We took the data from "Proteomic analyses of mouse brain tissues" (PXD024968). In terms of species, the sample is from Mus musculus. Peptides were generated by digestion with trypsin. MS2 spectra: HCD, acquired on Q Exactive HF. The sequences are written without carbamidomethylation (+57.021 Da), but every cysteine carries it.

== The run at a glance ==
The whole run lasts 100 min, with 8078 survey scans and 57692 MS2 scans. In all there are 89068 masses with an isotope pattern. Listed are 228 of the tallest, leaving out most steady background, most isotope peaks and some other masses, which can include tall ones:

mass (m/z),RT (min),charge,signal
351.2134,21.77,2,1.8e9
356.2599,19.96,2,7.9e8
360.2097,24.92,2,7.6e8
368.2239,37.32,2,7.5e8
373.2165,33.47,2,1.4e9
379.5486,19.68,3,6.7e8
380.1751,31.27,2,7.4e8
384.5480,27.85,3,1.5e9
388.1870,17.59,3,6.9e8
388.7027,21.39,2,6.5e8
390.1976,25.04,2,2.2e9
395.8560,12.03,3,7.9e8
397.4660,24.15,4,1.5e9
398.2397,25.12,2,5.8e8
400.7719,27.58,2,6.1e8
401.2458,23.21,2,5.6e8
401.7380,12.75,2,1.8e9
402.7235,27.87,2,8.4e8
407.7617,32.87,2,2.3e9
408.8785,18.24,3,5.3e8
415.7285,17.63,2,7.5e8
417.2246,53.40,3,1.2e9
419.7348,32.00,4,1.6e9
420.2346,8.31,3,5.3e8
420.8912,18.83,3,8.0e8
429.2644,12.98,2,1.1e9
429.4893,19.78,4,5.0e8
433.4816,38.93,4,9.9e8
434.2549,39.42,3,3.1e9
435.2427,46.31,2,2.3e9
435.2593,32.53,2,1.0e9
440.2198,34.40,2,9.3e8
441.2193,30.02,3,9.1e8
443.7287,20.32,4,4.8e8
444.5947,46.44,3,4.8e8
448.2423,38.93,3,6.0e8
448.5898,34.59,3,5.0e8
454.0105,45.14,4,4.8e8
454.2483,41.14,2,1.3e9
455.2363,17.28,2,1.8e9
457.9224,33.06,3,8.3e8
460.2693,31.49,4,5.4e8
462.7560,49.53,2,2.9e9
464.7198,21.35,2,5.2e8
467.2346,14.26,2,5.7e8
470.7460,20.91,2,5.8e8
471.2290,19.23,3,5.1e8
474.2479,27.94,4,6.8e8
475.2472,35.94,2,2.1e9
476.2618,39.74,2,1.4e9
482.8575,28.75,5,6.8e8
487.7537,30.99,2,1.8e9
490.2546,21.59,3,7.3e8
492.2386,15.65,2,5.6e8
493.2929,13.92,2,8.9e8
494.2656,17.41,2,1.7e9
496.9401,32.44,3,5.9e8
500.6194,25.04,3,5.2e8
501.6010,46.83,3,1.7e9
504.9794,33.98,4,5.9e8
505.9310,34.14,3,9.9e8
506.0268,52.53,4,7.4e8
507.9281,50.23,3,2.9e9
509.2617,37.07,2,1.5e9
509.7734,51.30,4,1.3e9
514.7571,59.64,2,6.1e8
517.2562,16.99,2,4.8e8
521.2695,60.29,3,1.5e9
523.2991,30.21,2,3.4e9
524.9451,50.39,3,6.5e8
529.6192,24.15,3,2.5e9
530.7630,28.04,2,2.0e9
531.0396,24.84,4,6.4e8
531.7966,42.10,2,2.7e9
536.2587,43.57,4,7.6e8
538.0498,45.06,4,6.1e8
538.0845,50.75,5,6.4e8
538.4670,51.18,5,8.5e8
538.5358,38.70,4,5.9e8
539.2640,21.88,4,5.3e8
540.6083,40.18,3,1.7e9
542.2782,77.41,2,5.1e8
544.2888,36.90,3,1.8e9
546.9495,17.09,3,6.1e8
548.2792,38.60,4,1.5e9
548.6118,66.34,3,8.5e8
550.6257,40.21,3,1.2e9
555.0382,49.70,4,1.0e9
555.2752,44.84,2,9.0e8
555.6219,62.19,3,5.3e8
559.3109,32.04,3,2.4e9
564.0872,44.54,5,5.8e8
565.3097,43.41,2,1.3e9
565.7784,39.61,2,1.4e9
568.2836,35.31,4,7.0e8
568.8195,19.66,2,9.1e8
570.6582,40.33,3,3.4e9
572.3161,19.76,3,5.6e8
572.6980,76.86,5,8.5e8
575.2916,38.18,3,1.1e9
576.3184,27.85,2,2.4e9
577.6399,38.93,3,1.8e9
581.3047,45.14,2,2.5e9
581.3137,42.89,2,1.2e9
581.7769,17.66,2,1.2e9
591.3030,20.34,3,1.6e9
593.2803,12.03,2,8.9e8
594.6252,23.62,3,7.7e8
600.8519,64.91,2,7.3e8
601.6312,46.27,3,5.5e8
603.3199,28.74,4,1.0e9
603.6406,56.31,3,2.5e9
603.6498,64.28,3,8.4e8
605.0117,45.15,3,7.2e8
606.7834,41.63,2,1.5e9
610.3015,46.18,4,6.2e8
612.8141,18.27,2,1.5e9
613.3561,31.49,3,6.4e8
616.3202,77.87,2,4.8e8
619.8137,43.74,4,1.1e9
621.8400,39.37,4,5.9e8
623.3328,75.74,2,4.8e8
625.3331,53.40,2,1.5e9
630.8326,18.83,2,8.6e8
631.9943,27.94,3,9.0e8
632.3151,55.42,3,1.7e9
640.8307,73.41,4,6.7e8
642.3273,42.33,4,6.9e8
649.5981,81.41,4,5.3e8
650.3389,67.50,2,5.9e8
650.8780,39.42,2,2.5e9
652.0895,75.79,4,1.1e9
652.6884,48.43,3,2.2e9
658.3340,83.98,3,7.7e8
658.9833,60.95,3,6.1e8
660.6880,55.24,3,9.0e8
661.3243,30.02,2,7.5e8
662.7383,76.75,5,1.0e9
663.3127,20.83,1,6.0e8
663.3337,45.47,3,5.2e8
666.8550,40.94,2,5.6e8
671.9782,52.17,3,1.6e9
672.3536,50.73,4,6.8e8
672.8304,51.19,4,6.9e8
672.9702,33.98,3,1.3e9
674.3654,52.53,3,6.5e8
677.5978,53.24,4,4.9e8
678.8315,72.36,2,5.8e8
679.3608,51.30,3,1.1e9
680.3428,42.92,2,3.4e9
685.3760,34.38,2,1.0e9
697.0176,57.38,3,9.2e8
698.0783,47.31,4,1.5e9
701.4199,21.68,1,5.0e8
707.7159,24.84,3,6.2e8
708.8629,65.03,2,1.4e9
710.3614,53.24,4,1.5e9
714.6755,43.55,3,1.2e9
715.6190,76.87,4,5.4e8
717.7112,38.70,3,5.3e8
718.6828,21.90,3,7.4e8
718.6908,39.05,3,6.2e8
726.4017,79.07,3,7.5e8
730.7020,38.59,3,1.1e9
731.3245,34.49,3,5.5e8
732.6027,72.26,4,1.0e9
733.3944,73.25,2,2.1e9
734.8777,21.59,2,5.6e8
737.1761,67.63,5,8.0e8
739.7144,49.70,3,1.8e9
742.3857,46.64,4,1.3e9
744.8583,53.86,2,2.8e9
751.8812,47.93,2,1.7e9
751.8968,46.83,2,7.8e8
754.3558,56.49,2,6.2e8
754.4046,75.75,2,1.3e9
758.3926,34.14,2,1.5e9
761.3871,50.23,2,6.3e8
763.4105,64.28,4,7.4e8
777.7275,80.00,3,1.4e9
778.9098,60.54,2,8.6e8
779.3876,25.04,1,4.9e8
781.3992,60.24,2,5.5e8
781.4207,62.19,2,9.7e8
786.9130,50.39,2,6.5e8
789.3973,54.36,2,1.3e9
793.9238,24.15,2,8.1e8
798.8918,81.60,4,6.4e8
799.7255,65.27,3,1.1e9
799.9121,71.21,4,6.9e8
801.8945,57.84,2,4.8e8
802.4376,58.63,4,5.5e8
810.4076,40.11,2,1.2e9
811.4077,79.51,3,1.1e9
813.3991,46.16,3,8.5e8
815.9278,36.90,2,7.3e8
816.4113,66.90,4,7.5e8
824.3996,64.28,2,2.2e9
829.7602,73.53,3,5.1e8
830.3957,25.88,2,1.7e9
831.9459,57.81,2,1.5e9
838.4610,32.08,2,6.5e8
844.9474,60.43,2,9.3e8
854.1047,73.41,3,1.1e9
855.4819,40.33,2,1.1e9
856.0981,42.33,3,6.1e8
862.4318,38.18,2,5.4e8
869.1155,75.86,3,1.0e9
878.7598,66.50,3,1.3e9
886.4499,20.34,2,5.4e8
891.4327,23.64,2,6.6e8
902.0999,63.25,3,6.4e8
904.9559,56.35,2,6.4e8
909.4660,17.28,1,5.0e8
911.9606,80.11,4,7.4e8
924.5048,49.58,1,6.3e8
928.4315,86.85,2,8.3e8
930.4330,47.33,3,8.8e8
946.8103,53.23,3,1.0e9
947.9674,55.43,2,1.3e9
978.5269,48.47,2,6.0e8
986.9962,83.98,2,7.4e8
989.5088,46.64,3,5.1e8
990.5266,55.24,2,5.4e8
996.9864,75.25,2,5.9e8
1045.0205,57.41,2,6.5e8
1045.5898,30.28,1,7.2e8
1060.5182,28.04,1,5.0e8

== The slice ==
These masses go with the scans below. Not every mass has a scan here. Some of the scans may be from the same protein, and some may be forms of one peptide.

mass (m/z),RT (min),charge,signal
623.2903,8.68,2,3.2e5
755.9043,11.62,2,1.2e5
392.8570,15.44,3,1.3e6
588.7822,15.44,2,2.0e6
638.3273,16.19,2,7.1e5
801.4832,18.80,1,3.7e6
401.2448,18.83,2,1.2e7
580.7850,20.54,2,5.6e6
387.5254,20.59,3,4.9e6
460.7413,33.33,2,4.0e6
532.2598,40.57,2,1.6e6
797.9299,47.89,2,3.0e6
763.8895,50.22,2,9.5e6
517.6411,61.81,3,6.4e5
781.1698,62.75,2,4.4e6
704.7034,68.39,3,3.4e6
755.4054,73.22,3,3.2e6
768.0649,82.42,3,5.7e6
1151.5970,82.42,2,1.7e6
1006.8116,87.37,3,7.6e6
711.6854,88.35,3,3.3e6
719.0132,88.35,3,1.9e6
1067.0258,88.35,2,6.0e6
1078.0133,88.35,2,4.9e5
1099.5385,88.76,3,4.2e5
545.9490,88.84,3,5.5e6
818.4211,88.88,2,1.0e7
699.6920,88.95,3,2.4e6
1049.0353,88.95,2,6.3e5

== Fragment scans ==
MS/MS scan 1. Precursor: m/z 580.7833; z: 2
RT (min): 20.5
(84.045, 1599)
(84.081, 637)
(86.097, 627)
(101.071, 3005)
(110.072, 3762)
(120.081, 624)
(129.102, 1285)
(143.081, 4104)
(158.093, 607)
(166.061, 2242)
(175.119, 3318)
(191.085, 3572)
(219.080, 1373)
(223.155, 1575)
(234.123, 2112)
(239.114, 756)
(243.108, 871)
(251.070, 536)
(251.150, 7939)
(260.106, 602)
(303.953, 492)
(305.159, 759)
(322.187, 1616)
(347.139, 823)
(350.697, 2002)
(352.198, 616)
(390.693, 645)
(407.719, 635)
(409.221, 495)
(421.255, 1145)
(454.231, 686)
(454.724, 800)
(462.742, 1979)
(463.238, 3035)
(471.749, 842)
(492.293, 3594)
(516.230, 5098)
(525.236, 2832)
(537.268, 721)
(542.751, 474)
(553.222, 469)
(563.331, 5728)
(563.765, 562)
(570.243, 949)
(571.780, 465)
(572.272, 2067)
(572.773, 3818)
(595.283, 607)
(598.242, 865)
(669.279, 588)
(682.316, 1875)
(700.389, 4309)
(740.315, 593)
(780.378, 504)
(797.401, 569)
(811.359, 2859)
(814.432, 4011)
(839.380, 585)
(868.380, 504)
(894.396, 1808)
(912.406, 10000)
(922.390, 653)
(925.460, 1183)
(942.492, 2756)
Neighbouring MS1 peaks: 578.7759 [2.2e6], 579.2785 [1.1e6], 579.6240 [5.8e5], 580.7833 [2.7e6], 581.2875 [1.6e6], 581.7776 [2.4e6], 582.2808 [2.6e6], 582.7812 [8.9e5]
Possible sequences:
- SMQNHAAVFR (secure, 99%)
Source protein: Succinate dehydrogenase [ubiquinone] flavoprotein subunit, mitochondrial (Sdha, Q8K2B3)
What each peak is: 84.05 [imm. Q-NH3], 101.07 [imm. Q], 110.07 [imm. H], 120.08 [imm. F], 143.08 [AA internal], 158.09 [y1-NH3], 175.12 [y1], 191.09 [a2], 219.08 [b2], 243.11 [QN internal], 260.11 [MQ internal], 305.16 [y2-NH3], 322.19 [y2], 347.14 [b3], 350.70 [y6++], 407.72 [y7++], 421.26 [y3], 463.24 [y8-NH3++], 471.75 [y8++], 492.29 [y4], 537.27 [y9++], 563.33 [y5], 570.24 [a5], 571.78 [precursor-H2O++], 572.27 [precursor-NH3++], 598.24 [b5], 669.28 [b6], 700.39 [y6], 740.32 [b7], 797.40 [y7-NH3], 814.43 [y7], 839.38 [b8], 925.46 [y8-NH3], 942.49 [y8]
Probably co-isolated: LHTESGEFSR (2+), giving 251.15 [b2], 352.20 [b3], 409.22 [y3], 595.28 [y5], 682.32 [y6], 811.36 [y7], 912.41 [y8]

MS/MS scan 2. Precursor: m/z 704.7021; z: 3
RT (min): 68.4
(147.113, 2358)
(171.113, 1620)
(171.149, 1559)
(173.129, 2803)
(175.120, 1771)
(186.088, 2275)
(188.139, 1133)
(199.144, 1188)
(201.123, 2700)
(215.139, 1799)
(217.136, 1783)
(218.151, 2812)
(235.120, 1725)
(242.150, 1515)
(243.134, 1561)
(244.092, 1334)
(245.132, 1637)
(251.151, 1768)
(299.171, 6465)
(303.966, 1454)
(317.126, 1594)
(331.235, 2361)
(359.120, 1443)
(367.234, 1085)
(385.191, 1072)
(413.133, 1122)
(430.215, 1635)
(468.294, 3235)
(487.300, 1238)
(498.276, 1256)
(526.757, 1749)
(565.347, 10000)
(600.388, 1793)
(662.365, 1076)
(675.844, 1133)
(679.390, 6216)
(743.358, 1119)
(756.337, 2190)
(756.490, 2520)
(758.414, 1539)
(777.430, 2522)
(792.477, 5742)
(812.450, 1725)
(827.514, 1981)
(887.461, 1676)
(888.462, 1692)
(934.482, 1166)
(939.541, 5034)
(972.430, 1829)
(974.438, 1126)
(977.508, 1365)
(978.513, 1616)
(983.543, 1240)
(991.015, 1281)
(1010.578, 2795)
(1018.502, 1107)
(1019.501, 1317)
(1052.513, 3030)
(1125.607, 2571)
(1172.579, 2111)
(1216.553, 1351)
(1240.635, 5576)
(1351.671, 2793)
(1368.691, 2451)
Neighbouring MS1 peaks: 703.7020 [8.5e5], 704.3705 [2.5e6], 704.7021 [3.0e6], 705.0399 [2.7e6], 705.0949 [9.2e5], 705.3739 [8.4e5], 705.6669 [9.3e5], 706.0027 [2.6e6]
Possible sequences:
- LGQMLSIQDDAFINPHLAK isolated at M+1 (probable, 90%)
Source protein: Atypical kinase COQ8A, mitochondrial (Coq8a, Q60936)
What each peak is: 147.11 [y1], 171.11 [b2], 186.09 [GQ internal], 201.12 [y2-NH3], 217.14 [ML-CO internal], 218.15 [y2], 235.12 [PH internal], 242.15 [IQ internal], 244.09 [QD internal], 245.13 [ML internal], 251.15 [HL internal], 299.17 [b3], 317.13 [GQM internal], 331.24 [y3], 359.12 [QDD internal], 430.22 [b4], 468.29 [y4], 565.35 [y5], 662.37 [y6-NH3], 675.84 [y12-H2O++], 679.39 [y6], 792.48 [y7], 939.54 [y8], 1010.58 [y9], 1125.61 [y10], 1240.64 [y11], 1351.67 [y12-NH3], 1368.69 [y12]

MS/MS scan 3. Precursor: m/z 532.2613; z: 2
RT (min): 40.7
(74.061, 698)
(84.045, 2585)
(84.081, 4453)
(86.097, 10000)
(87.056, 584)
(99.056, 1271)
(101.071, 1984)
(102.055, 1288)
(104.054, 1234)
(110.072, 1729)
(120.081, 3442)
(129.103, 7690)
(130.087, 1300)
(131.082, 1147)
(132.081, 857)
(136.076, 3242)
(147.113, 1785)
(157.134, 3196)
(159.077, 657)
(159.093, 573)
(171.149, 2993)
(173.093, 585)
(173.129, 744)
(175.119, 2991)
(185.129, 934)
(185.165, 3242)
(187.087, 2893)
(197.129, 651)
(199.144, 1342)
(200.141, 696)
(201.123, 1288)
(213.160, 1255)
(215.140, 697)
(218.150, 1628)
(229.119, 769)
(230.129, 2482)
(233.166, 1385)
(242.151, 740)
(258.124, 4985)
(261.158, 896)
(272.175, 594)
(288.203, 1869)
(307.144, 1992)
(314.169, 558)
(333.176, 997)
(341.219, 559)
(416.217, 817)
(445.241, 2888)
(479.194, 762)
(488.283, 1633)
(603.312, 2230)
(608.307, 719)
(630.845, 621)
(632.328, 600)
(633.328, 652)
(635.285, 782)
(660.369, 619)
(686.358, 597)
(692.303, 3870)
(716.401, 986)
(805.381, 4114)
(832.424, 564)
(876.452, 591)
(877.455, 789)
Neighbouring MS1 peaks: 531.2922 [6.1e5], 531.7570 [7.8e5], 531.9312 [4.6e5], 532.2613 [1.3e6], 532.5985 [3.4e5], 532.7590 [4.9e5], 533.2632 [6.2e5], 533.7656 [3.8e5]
Possible sequences: not identified

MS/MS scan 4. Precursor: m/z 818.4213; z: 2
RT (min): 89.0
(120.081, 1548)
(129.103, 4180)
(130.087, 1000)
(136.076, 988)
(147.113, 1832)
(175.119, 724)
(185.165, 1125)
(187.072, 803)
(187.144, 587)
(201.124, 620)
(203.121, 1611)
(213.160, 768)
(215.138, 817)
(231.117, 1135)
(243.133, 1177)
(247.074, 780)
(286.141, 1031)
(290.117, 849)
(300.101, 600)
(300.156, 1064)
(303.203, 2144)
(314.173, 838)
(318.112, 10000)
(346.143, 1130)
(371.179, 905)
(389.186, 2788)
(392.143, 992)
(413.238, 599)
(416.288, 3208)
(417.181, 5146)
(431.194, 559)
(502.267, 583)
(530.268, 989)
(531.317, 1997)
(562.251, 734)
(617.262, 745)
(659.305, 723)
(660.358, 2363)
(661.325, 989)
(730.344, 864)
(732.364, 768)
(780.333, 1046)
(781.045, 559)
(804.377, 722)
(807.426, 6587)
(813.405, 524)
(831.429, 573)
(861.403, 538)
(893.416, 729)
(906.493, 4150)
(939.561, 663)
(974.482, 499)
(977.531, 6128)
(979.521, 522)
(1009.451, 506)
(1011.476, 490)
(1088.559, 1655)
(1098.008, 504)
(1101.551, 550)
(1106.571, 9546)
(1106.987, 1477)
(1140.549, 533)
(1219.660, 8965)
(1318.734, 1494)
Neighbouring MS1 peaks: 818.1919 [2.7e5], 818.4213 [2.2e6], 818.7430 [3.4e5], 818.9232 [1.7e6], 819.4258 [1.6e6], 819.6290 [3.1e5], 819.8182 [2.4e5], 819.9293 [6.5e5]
Possible sequences:
- ADMVIEAVFEDLGVK (secure, 99%)
Source protein: Trifunctional enzyme subunit alpha, mitochondrial (Hadha, Q8BMS1)
What each peak is: 120.08 [imm. F], 129.10 [y1-H2O], 130.09 [y1-NH3], 147.11 [y1], 185.17 [VI-CO internal], 187.07 [b2], 203.12 [MV-CO internal], 213.16 [VI internal], 215.14 [IE-CO internal], 231.12 [MV internal], 243.13 [IE internal], 247.07 [DM internal], 286.14 [DLG internal], 290.12 [a3], 300.10 [b3-H2O], 300.16 [EAV internal], 303.20 [y3], 314.17 [IEA internal], 318.11 [b3], 346.14 [DMV internal], 389.19 [a4], 392.14 [FED internal], 413.24 [VIEA internal], 416.29 [y4], 417.18 [b4], 502.27 [a5], 530.27 [b5], 531.32 [y5], 659.31 [b6], 660.36 [y6], 730.34 [b7], 807.43 [y7], 906.49 [y8], 977.53 [y9], 1088.56 [y10-H2O], 1106.57 [y10], 1219.66 [y11], 1318.73 [y12]

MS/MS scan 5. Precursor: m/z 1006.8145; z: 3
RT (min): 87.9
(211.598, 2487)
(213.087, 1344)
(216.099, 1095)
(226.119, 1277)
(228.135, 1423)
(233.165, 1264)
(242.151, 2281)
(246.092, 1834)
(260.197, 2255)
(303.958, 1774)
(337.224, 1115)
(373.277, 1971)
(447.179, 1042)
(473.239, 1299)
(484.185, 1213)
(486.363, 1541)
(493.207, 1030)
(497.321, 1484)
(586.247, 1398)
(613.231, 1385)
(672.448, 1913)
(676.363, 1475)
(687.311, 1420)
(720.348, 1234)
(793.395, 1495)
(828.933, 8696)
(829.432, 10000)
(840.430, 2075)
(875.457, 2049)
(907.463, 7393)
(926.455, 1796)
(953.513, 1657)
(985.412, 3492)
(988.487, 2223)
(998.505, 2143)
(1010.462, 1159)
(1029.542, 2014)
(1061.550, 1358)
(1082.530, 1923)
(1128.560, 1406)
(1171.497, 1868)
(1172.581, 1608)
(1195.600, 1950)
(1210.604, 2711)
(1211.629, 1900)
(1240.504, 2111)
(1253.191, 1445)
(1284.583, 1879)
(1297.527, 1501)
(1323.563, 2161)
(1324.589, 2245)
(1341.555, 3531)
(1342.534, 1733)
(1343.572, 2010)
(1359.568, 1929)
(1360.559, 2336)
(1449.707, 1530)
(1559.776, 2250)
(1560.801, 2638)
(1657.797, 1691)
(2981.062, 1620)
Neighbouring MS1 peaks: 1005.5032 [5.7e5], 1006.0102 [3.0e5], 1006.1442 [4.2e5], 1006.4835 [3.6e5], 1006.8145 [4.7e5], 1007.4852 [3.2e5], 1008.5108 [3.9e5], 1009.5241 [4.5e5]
Possible sequences: unidentified

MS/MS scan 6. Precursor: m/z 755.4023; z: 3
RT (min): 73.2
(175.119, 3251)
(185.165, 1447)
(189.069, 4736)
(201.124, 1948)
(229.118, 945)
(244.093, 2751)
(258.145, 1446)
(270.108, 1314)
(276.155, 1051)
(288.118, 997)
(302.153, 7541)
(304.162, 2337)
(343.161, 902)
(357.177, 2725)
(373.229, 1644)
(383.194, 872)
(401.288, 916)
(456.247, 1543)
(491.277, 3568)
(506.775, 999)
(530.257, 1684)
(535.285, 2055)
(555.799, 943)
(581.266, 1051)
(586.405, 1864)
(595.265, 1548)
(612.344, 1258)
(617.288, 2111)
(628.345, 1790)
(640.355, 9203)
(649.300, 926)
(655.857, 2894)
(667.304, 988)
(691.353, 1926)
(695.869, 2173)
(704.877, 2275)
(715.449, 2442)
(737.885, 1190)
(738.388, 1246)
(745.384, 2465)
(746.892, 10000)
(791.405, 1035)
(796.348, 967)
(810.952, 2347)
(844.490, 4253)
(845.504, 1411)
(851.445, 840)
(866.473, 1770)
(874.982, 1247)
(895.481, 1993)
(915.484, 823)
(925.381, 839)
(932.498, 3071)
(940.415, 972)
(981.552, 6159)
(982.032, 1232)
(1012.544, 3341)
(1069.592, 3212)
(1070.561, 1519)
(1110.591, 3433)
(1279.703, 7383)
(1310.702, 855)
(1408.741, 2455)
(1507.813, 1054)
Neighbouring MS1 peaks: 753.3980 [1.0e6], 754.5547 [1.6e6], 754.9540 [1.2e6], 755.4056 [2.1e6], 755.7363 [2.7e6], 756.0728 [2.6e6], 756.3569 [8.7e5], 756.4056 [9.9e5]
Possible sequences:
- MGLVDQLVEPLGPGIKSPEER (secure, 99%)
Source protein: Trifunctional enzyme subunit alpha, mitochondrial (Hadha, Q8BMS1)
What each peak is: 175.12 [y1], 189.07 [b2], 201.12 [VE-CO internal], 229.12 [VE internal], 244.09 [DQ internal], 302.15 [b3], 304.16 [y2], 343.16 [VDQ internal], 357.18 [DQL internal], 456.25 [LVDQ internal], 506.78 [y9++], 530.26 [y4], 535.29 [y10++], 617.29 [y5], 640.36 [y12++], 695.87 [y13-H2O++], 704.88 [y13++], 745.38 [y6], 810.95 [y15++], 866.47 [y16-NH3++], 874.98 [y16++], 915.48 [y8], 932.50 [y17++], 982.03 [y18++], 1012.54 [y9], 1279.70 [y12], 1408.74 [y13], 1507.81 [y14]

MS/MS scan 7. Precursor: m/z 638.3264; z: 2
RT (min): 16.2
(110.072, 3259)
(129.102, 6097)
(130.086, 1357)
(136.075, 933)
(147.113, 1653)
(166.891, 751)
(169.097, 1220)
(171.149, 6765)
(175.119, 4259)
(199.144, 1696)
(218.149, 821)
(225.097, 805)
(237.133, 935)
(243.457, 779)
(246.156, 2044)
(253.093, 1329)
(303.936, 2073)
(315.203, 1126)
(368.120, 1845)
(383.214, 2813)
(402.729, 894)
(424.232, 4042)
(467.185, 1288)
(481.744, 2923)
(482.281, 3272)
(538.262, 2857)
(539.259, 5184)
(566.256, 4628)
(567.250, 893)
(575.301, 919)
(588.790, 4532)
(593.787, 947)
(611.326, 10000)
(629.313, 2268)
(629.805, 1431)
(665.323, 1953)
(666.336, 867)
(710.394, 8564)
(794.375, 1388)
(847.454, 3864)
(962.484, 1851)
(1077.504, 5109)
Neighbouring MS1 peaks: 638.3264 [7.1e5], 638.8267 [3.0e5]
Possible sequences:
- VVDDHVEVHAR (secure, 99%)
Source protein: Heat shock protein beta-6 (Hspb6, Q5EBG6)
What each peak is: 110.07 [imm. H], 171.15 [a2], 175.12 [y1], 199.14 [b2], 225.10 [DH-CO internal], 237.13 [HV internal], 246.16 [y2], 253.09 [DH internal], 368.12 [DDH internal], 383.21 [y3], 424.23 [y7++], 467.19 [VDDH internal], 481.74 [y8++], 482.28 [y4], 538.26 [a5], 539.26 [y9++], 566.26 [b5], 588.79 [y10++], 611.33 [y5], 629.31 [precursor-H2O++], 629.81 [precursor-NH3++], 665.32 [b6], 710.39 [y6], 794.38 [b7], 847.45 [y7], 962.48 [y8], 1077.50 [y9]

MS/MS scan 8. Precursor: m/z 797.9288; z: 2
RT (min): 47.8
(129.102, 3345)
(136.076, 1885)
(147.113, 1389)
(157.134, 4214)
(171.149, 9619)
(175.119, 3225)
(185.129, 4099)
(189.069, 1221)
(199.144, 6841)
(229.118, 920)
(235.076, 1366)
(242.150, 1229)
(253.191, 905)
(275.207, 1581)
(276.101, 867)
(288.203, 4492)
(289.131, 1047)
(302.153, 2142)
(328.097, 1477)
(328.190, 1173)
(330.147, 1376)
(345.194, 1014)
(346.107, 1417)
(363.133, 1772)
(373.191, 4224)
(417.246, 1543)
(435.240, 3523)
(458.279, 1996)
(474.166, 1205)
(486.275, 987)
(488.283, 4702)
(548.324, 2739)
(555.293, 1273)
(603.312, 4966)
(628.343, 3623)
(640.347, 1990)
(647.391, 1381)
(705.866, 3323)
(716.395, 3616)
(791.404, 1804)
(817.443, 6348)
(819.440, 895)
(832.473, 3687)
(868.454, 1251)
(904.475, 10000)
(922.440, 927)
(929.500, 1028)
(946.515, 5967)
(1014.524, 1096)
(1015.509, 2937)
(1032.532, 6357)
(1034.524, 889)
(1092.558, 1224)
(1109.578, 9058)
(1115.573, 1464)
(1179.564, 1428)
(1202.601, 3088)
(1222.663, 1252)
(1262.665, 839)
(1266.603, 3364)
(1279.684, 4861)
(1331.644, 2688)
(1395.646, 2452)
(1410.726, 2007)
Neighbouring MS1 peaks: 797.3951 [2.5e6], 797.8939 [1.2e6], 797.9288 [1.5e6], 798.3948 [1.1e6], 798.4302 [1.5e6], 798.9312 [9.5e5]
Possible sequences:
- ALMGLYNGQVLCKK (secure, 99%)
Source protein: Trifunctional enzyme subunit alpha, mitochondrial (Hadha, Q8BMS1)
What each peak is: 129.10 [y1-H2O], 136.08 [imm. Y], 147.11 [y1], 157.13 [a2], 185.13 [b2], 275.21 [y2], 302.15 [LMG internal], 345.19 [a4], 373.19 [b4], 435.24 [y3], 458.28 [a5], 486.28 [b5], 548.32 [y4], 555.29 [y9++], 640.35 [y11++], 647.39 [y5], 705.87 [y12++], 832.47 [y7], 946.52 [y8], 1092.56 [y9-NH3], 1109.58 [y9], 1222.66 [y10], 1262.67 [y11-NH3], 1279.68 [y11], 1410.73 [y12]
Probably co-isolated: VVESM[Oxidation]QSTLDAEIR (2+), giving 175.12 [y1], 199.14 [b2], 288.20 [y2], 328.19 [b3], 417.25 [y3], 488.28 [y4], 603.31 [y5], 716.40 [y6], 817.44 [y7], 904.48 [y8], 1032.53 [y9], 1179.56 [y10], 1266.60 [y11], 1395.65 [y12]

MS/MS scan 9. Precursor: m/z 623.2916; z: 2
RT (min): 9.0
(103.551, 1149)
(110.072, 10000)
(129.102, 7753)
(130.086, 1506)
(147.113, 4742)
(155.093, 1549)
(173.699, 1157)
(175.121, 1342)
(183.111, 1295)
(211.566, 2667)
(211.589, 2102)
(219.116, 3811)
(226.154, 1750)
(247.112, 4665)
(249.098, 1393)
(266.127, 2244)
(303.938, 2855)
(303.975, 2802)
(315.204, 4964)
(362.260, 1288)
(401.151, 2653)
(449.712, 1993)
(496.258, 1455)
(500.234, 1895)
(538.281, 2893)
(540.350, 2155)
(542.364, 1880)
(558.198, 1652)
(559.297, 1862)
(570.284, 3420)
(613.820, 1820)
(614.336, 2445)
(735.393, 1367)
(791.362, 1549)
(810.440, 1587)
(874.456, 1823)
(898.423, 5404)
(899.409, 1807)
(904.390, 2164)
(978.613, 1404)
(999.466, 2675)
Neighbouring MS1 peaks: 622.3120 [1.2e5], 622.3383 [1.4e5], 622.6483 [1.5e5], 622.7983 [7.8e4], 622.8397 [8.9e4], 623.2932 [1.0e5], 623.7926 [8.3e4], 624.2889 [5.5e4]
Possible sequences: unknown

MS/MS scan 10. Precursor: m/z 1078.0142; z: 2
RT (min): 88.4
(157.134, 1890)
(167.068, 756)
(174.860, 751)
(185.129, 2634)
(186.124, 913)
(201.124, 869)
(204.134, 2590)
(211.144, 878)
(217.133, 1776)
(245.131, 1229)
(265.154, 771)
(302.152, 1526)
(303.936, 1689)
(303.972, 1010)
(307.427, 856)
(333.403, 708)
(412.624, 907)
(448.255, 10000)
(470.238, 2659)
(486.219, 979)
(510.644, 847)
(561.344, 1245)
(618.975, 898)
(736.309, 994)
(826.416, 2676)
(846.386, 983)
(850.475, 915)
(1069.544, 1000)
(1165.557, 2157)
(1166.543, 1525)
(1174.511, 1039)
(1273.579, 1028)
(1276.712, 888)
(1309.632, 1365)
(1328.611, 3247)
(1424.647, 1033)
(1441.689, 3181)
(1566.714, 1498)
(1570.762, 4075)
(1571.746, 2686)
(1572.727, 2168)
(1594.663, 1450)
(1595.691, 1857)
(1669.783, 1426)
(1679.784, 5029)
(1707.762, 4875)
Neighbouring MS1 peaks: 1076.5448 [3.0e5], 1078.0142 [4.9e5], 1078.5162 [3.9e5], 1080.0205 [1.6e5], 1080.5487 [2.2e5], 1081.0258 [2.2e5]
Possible sequences: no confident match

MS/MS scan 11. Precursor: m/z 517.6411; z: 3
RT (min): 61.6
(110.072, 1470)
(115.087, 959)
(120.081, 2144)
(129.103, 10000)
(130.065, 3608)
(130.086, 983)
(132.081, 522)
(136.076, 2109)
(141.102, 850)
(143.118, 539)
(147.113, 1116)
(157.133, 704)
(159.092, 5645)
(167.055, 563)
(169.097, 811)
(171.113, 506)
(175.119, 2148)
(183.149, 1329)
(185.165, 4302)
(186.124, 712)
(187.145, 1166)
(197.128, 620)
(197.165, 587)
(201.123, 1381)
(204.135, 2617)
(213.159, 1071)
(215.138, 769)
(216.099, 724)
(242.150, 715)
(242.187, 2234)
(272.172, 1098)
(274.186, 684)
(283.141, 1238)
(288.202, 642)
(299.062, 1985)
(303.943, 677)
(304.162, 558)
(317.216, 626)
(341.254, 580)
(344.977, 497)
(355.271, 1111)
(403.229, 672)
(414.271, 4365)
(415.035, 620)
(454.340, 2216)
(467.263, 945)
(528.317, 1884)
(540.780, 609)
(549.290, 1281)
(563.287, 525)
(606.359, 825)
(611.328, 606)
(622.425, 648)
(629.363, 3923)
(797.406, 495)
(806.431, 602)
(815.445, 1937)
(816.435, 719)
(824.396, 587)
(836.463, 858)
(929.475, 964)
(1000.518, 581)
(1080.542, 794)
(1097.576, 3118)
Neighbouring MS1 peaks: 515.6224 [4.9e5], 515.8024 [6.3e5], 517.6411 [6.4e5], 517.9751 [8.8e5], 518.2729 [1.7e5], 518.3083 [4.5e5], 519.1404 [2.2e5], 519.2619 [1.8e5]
Possible sequences:
- VLKIPANWTNPLGK (secure, 99%)
Source protein: Tripeptidyl-peptidase 2 (Tpp2, Q64514)
What each peak is: 129.10 [y1-H2O], 130.09 [y1-NH3], 141.10 [PA-CO internal], 143.12 [LG-CO internal], 147.11 [y1], 159.09 [imm. W], 169.10 [PA internal], 171.11 [LG internal], 185.17 [a2], 186.12 [y2-H2O], 204.14 [y2], 213.16 [b2], 216.10 [TN internal], 242.19 [LK internal], 283.14 [PAN internal], 317.22 [y3], 341.25 [b3], 355.27 [LKI internal], 414.27 [y4], 454.34 [b4], 528.32 [y5], 540.78 [y10-NH3++], 549.29 [y10++], 622.43 [b6], 629.36 [y6], 815.45 [y7], 929.48 [y8], 1000.52 [y9], 1080.54 [y10-NH3], 1097.58 [y10]

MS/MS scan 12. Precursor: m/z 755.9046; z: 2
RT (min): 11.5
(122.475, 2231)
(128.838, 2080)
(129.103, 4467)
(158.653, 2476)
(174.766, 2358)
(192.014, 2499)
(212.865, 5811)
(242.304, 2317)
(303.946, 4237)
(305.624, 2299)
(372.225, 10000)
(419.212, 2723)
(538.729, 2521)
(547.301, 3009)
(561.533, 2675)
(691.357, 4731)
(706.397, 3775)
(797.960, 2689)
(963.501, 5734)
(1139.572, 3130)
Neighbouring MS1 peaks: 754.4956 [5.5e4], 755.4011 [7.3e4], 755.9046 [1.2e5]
Possible sequences:
- KPPSHPPPHYPGAK isolated at M+1 (uncertain, 60%)
- something unlisted (uncertain, 40%)
Source protein: Dysferlin (Dysf, Q9ESD7), if the peptide is right
What each peak is: 129.10 [y1-H2O], 372.23 [y4], 547.30 [b5], 691.36 [y13++], 963.50 [y9]

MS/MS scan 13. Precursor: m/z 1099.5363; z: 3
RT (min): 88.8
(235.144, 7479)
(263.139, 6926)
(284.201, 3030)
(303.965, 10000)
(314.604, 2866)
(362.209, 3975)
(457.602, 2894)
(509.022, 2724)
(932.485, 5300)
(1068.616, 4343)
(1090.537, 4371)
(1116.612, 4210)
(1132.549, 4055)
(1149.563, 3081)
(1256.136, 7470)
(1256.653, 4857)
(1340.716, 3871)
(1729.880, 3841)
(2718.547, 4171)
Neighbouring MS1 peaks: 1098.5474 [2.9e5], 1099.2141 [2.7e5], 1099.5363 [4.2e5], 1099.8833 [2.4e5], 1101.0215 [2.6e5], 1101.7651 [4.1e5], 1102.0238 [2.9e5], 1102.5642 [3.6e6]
Possible sequences:
- YVVCFDPLDGSSN[Deamidated]IDCLASIGTIFAIYRK isolated at M+1 (uncertain, 50%)
- YVVCFDPLDGSSNIDCLASIGTIFAIYRK isolated at M+2 (outside chance, 10%)
- something unlisted (uncertain, 40%)
Source protein: Fructose-1,6-bisphosphatase isozyme 2 (Fbp2, P70695), if the peptide is right
What each peak is for the leading candidate: 235.14 [a2], 263.14 [b2], 362.21 [b3], 1068.62 [y9], 1256.65 [y23++]

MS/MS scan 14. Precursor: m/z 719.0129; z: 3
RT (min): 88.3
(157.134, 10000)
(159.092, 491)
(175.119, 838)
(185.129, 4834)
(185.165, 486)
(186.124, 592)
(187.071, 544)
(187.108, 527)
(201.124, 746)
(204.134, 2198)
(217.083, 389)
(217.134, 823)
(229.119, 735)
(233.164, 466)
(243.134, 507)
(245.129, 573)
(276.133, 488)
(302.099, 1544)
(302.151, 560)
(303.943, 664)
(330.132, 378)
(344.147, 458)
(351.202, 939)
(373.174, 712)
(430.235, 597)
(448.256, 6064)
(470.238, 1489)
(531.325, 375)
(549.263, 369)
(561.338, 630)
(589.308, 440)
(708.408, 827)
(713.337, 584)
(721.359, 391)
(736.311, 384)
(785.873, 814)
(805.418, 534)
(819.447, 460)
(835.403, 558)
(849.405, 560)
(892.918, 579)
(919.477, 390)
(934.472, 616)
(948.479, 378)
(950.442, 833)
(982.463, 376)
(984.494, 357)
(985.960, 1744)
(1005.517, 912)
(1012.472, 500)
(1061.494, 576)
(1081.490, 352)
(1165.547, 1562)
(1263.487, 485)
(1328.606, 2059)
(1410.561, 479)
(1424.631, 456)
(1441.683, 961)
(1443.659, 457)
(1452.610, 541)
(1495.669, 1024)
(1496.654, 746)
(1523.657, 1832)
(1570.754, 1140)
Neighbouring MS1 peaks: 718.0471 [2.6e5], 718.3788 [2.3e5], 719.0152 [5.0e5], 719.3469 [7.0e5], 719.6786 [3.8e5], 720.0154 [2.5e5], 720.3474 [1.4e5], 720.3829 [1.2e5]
Possible sequences: no confident match

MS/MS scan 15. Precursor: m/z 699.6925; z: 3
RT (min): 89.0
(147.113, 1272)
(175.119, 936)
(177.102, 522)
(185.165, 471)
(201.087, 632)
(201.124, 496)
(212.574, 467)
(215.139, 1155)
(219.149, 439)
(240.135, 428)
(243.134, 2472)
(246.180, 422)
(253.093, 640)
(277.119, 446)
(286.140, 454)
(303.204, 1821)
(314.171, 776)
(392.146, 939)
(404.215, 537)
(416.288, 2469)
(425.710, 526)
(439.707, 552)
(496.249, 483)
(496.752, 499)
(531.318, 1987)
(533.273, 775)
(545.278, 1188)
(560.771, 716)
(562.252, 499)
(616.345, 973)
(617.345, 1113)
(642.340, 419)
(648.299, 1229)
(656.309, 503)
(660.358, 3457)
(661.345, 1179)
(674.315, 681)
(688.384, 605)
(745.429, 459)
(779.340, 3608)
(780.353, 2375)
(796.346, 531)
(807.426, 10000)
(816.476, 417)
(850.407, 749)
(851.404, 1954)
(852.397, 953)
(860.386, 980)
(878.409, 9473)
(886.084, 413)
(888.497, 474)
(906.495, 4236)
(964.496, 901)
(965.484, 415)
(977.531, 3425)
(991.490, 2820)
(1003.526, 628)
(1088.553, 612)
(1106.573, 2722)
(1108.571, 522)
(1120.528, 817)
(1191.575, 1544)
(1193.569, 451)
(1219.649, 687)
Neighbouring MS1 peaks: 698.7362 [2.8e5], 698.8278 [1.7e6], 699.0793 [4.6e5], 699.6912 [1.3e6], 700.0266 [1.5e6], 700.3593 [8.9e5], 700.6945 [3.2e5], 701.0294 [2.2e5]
Compared with scan 4, this peptide measures about 461.23 Da heavier. The peaks in common include scan 4's y4, y5, y6, y7, y8, y9, y10 and y11. Moved by the same mass: that scan's b2 to 648.30 (b6 here), b3 to 779.34 (b7 here), b4 to 878.41 (b8 here), b5 to 991.49 (b9 here), b6 to 1120.53 (b10 here).
Possible sequences:
- GFEKADMVIEAVFEDLGVK (secure, 99%)
Source protein: Trifunctional enzyme subunit alpha, mitochondrial (Hadha, Q8BMS1)
What each peak is: 147.11 [y1], 177.10 [a2], 201.09 [EA internal], 215.14 [IE-CO internal], 243.13 [IE internal], 246.18 [y2], 277.12 [FE internal], 286.14 [DLG internal], 303.20 [y3], 314.17 [IEA internal], 392.15 [FED internal], 404.22 [y7++], 416.29 [y4], 439.71 [b8++], 496.25 [b9++], 496.75 [b9++ 13C], 531.32 [y5], 533.27 [b5], 545.28 [y10-NH3++], 560.77 [b10++], 642.34 [y6-H2O], 648.30 [b6], 660.36 [y6], 779.34 [b7], 807.43 [y7], 860.39 [b8-H2O], 878.41 [b8], 906.50 [y8], 977.53 [y9], 991.49 [b9], 1088.55 [y10-H2O], 1106.57 [y10], 1120.53 [b10], 1191.58 [b11], 1219.65 [y11]

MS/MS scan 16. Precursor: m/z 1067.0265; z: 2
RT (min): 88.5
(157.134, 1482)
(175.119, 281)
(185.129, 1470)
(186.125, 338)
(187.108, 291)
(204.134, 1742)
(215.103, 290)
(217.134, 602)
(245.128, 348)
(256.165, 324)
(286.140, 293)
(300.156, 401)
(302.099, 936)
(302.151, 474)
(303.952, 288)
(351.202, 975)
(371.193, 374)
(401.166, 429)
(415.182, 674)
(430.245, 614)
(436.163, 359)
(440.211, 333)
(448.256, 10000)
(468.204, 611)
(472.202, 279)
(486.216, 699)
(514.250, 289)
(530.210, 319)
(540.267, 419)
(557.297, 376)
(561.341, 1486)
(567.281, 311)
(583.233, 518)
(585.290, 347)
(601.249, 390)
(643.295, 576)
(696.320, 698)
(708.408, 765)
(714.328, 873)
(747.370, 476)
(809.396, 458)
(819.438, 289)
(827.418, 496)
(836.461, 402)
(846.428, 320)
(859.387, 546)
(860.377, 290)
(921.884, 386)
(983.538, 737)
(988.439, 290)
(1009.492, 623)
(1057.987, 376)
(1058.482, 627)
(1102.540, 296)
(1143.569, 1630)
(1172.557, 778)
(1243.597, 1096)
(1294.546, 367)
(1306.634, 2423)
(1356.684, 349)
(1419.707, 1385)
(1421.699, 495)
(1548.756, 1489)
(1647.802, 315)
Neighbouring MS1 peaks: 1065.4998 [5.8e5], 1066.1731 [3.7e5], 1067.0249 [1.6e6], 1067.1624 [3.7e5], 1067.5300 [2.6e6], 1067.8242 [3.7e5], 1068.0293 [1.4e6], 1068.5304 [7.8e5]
Possible sequences:
- ALADDVELYCFQFLPFGK (secure, 99%)
Source protein: Carnitine O-palmitoyltransferase 1, muscle isoform (Cpt1b, Q924X2)
What each peak is: 157.13 [a2], 185.13 [b2], 186.13 [y2-H2O], 187.11 [y2-NH3], 204.13 [y2], 215.10 [DV internal], 217.13 [PF-CO internal], 245.13 [PF internal], 256.17 [b3], 300.16 [LAD internal], 302.10 [ADD internal], 302.15 [PFG internal], 351.20 [y3], 371.19 [b4], 401.17 [ADDV internal], 415.18 [LADD internal], 430.25 [y4-H2O], 436.16 [CFQ internal], 448.26 [y4], 468.20 [b5-H2O], 486.22 [b5], 557.30 [a6], 561.34 [y5], 567.28 [b6-H2O], 583.23 [CFQF internal], 585.29 [b6], 696.32 [b7-H2O], 708.41 [y6], 714.33 [b7], 809.40 [b8-H2O], 819.44 [y7-NH3], 827.42 [b8], 836.46 [y7], 983.54 [y8], 1143.57 [y9], 1306.63 [y10], 1419.71 [y11], 1548.76 [y12], 1647.80 [y13]

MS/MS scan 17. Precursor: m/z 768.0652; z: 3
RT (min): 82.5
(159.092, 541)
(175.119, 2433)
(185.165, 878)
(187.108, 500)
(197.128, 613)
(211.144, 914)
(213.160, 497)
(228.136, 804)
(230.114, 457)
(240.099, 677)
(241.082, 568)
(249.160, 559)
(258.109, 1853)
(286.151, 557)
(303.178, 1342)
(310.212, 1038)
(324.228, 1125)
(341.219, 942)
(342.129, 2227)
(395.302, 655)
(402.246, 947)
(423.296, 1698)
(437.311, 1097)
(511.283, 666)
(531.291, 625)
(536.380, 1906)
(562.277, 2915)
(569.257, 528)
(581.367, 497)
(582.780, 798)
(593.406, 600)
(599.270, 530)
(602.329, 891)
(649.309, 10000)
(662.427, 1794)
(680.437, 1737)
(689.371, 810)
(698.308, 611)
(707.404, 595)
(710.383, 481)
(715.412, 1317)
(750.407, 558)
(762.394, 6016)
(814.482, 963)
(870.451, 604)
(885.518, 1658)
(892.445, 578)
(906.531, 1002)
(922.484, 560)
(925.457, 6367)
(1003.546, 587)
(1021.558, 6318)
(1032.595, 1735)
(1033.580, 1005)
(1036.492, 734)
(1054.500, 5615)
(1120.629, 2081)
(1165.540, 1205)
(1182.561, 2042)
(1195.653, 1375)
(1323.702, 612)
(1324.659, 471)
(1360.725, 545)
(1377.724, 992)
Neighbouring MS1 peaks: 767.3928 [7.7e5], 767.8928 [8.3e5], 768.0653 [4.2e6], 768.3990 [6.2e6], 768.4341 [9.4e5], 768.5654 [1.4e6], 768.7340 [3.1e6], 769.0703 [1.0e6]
Possible sequences:
- VPLILGSPEDVQEYLSCVQR (secure, 98%)
Source protein: Fructose-1,6-bisphosphatase isozyme 2 (Fbp2, P70695)
What each peak is: 175.12 [y1], 197.13 [b2], 211.14 [PL internal], 228.14 [VQ internal], 230.11 [QE-CO internal], 240.10 [QE-H2O internal], 258.11 [QE internal], 286.15 [y2-NH3], 303.18 [y2], 310.21 [b3], 324.23 [PLI internal], 342.13 [PED internal], 395.30 [a4], 402.25 [y3], 423.30 [b4], 437.31 [PLIL internal], 536.38 [b5], 562.28 [y4], 569.26 [PEDVQ internal], 581.37 [PLILGS internal], 582.78 [y9-H2O++], 593.41 [b6], 649.31 [y5], 662.43 [b7-H2O], 680.44 [b7], 762.39 [y6], 906.53 [b9], 925.46 [y7], 1003.55 [b10-H2O], 1021.56 [b10], 1036.49 [y8-H2O], 1054.50 [y8], 1120.63 [b11], 1165.54 [y9-NH3], 1182.56 [y9], 1377.72 [b13]
Probably co-isolated: VIQYFAVIAAIGDR (2+), giving 213.16 [b2], 341.22 [b3], 531.29 [y5], 602.33 [y6], 715.41 [y7], 814.48 [y8], 885.52 [y9], 1195.65 [y11], 1323.70 [y12]

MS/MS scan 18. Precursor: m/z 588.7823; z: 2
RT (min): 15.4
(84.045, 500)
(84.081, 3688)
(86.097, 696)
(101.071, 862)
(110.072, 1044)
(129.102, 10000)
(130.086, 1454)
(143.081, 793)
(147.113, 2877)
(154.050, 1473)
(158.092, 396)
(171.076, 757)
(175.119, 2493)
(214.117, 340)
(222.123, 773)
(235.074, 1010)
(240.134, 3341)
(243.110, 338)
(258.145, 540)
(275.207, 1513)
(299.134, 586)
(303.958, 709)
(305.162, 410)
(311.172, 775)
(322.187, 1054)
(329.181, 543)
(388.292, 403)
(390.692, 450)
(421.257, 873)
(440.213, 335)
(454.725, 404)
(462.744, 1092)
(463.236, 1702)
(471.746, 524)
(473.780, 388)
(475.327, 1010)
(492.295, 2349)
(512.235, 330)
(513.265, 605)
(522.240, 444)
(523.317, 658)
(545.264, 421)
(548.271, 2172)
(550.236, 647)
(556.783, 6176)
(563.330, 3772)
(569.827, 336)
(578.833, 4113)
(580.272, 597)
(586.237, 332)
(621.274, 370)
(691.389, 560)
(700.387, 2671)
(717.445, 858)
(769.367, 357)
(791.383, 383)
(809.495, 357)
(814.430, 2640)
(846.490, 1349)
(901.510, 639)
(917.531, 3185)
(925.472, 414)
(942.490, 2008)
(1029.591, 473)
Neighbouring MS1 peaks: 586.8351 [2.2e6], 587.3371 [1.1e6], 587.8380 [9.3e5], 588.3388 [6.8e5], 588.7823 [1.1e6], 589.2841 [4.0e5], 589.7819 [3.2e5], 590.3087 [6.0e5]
Relative to scan 1, the neutral mass is about 16.00 Da heavier. The peaks in common include that scan's y2, y3, y4, y5, y6, y7, y8 and y8++. Moved by the same mass, divided by the ion's charge: that scan's b2 to 235.07, y9++ to 545.26.
Possible sequences:
- SM[Oxidation]QNHAAVFR (secure, 99%)
Source protein: Succinate dehydrogenase [ubiquinone] flavoprotein subunit, mitochondrial (Sdha, Q8K2B3)
What each peak is: 84.05 [imm. Q-NH3], 101.07 [imm. Q], 110.07 [imm. H], 158.09 [y1-NH3], 171.08 [b2-CH4SO], 175.12 [y1], 235.07 [b2], 299.13 [b3-CH4SO], 305.16 [y2-NH3], 322.19 [y2], 421.26 [y3], 463.24 [y8-NH3++], 471.75 [y8++], 492.30 [y4], 513.27 [y9-CH4SO++], 545.26 [y9++], 550.24 [b5-CH4SO], 556.78 [precursor-CH4SO++], 563.33 [y5], 580.27 [precursor-NH3++], 621.27 [b6-CH4SO], 700.39 [y6], 791.38 [b8-CH4SO], 814.43 [y7], 942.49 [y8]
Probably co-isolated: EKAEELSLKK (2+), giving 147.11 [y1], 258.15 [b2], 275.21 [y2], 329.18 [b3], 388.29 [y3], 475.33 [y4], 717.45 [y6], 846.49 [y7], 917.53 [y8]

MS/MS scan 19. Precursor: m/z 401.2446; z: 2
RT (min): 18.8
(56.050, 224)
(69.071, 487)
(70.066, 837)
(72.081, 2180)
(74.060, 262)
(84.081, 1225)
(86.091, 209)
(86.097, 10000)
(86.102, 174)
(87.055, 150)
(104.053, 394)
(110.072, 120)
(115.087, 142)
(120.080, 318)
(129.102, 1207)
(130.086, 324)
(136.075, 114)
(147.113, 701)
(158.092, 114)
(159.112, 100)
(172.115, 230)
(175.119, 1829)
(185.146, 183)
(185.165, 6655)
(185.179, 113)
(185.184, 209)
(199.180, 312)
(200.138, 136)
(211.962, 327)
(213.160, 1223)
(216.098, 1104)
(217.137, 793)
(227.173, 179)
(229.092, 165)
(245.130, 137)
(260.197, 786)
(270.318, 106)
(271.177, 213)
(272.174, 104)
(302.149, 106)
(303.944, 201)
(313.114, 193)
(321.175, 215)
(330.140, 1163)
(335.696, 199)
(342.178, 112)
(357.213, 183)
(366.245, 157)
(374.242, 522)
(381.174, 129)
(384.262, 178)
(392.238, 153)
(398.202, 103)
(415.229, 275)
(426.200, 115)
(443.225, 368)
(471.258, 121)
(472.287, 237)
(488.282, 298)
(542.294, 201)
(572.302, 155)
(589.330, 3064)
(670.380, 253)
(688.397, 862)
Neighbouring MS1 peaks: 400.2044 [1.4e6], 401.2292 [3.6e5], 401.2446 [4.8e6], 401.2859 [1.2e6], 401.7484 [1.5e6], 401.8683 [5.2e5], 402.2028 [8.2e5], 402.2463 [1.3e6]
Possible sequences:
- IVTNNLK (secure, 99%)
Source protein: Tropomyosin beta chain (Tpm2, P58774) (or a close relative)
What each peak is: 72.08 [imm. V], 74.06 [imm. T], 84.08 [imm. K-NH3], 86.10 [imm. L/I], 87.06 [imm. N], 129.10 [y1-H2O], 130.09 [y1-NH3], 147.11 [y1], 185.17 [a2], 213.16 [b2], 216.10 [TN internal], 229.09 [NN internal], 260.20 [y2], 330.14 [TNN internal], 335.70 [y6-H2O++], 342.18 [NNL internal], 357.21 [y3-NH3], 374.24 [y3], 392.24 [precursor-H2O++], 443.23 [TNNL internal], 471.26 [y4-NH3], 488.28 [y4], 542.29 [b5], 572.30 [y5-NH3], 589.33 [y5], 688.40 [y6]

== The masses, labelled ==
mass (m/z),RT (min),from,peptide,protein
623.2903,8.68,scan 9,unlabelled,-
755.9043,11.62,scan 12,KPPSHPPPHYPGAK isolated at M+1 (uncertain),"Dysf, if the peptide is right"
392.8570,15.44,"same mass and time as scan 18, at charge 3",SM[Oxidation]QNHAAVFR,Sdha
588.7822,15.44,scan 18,SM[Oxidation]QNHAAVFR,Sdha
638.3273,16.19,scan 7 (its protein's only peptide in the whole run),VVDDHVEVHAR,Hspb6 (rests on one peptide)
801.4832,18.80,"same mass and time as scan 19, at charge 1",IVTNNLK,Tpm2 (or a close relative)
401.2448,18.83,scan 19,IVTNNLK,Tpm2 (or a close relative)
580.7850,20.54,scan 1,SMQNHAAVFR,Sdha
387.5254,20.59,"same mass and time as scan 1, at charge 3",SMQNHAAVFR,Sdha
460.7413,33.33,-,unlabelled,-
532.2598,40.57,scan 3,unlabelled,-
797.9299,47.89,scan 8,ALMGLYNGQVLCKK,Hadha
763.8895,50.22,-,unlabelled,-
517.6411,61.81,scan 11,VLKIPANWTNPLGK,Tpp2
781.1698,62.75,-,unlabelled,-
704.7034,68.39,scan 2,LGQMLSIQDDAFINPHLAK isolated at M+1,Coq8a
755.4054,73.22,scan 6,MGLVDQLVEPLGPGIKSPEER,Hadha
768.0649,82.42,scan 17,VPLILGSPEDVQEYLSCVQR,Fbp2
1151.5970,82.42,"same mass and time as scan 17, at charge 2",VPLILGSPEDVQEYLSCVQR,Fbp2
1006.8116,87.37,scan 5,unlabelled,-
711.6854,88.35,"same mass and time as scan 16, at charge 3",ALADDVELYCFQFLPFGK,Cpt1b
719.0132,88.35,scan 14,unlabelled,-
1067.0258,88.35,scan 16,ALADDVELYCFQFLPFGK,Cpt1b
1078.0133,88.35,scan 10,unlabelled,-
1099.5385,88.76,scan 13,YVVCFDPLDGSSN[Deamidated]IDCLASIGTIFAIYRK isolated at M+1 (uncertain),"Fbp2, if the peptide is right"
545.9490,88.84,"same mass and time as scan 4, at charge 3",ADMVIEAVFEDLGVK,Hadha
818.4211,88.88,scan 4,ADMVIEAVFEDLGVK,Hadha
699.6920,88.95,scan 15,GFEKADMVIEAVFEDLGVK,Hadha
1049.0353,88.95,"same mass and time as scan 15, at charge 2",GFEKADMVIEAVFEDLGVK,Hadha

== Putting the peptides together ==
- Scans 4, 6, 8 and 15: 4 peptides of Trifunctional enzyme subunit alpha, mitochondrial (Hadha, Q8BMS1). These scans cover residues 215-235, 338-351 and 437-455 of its 763 residues.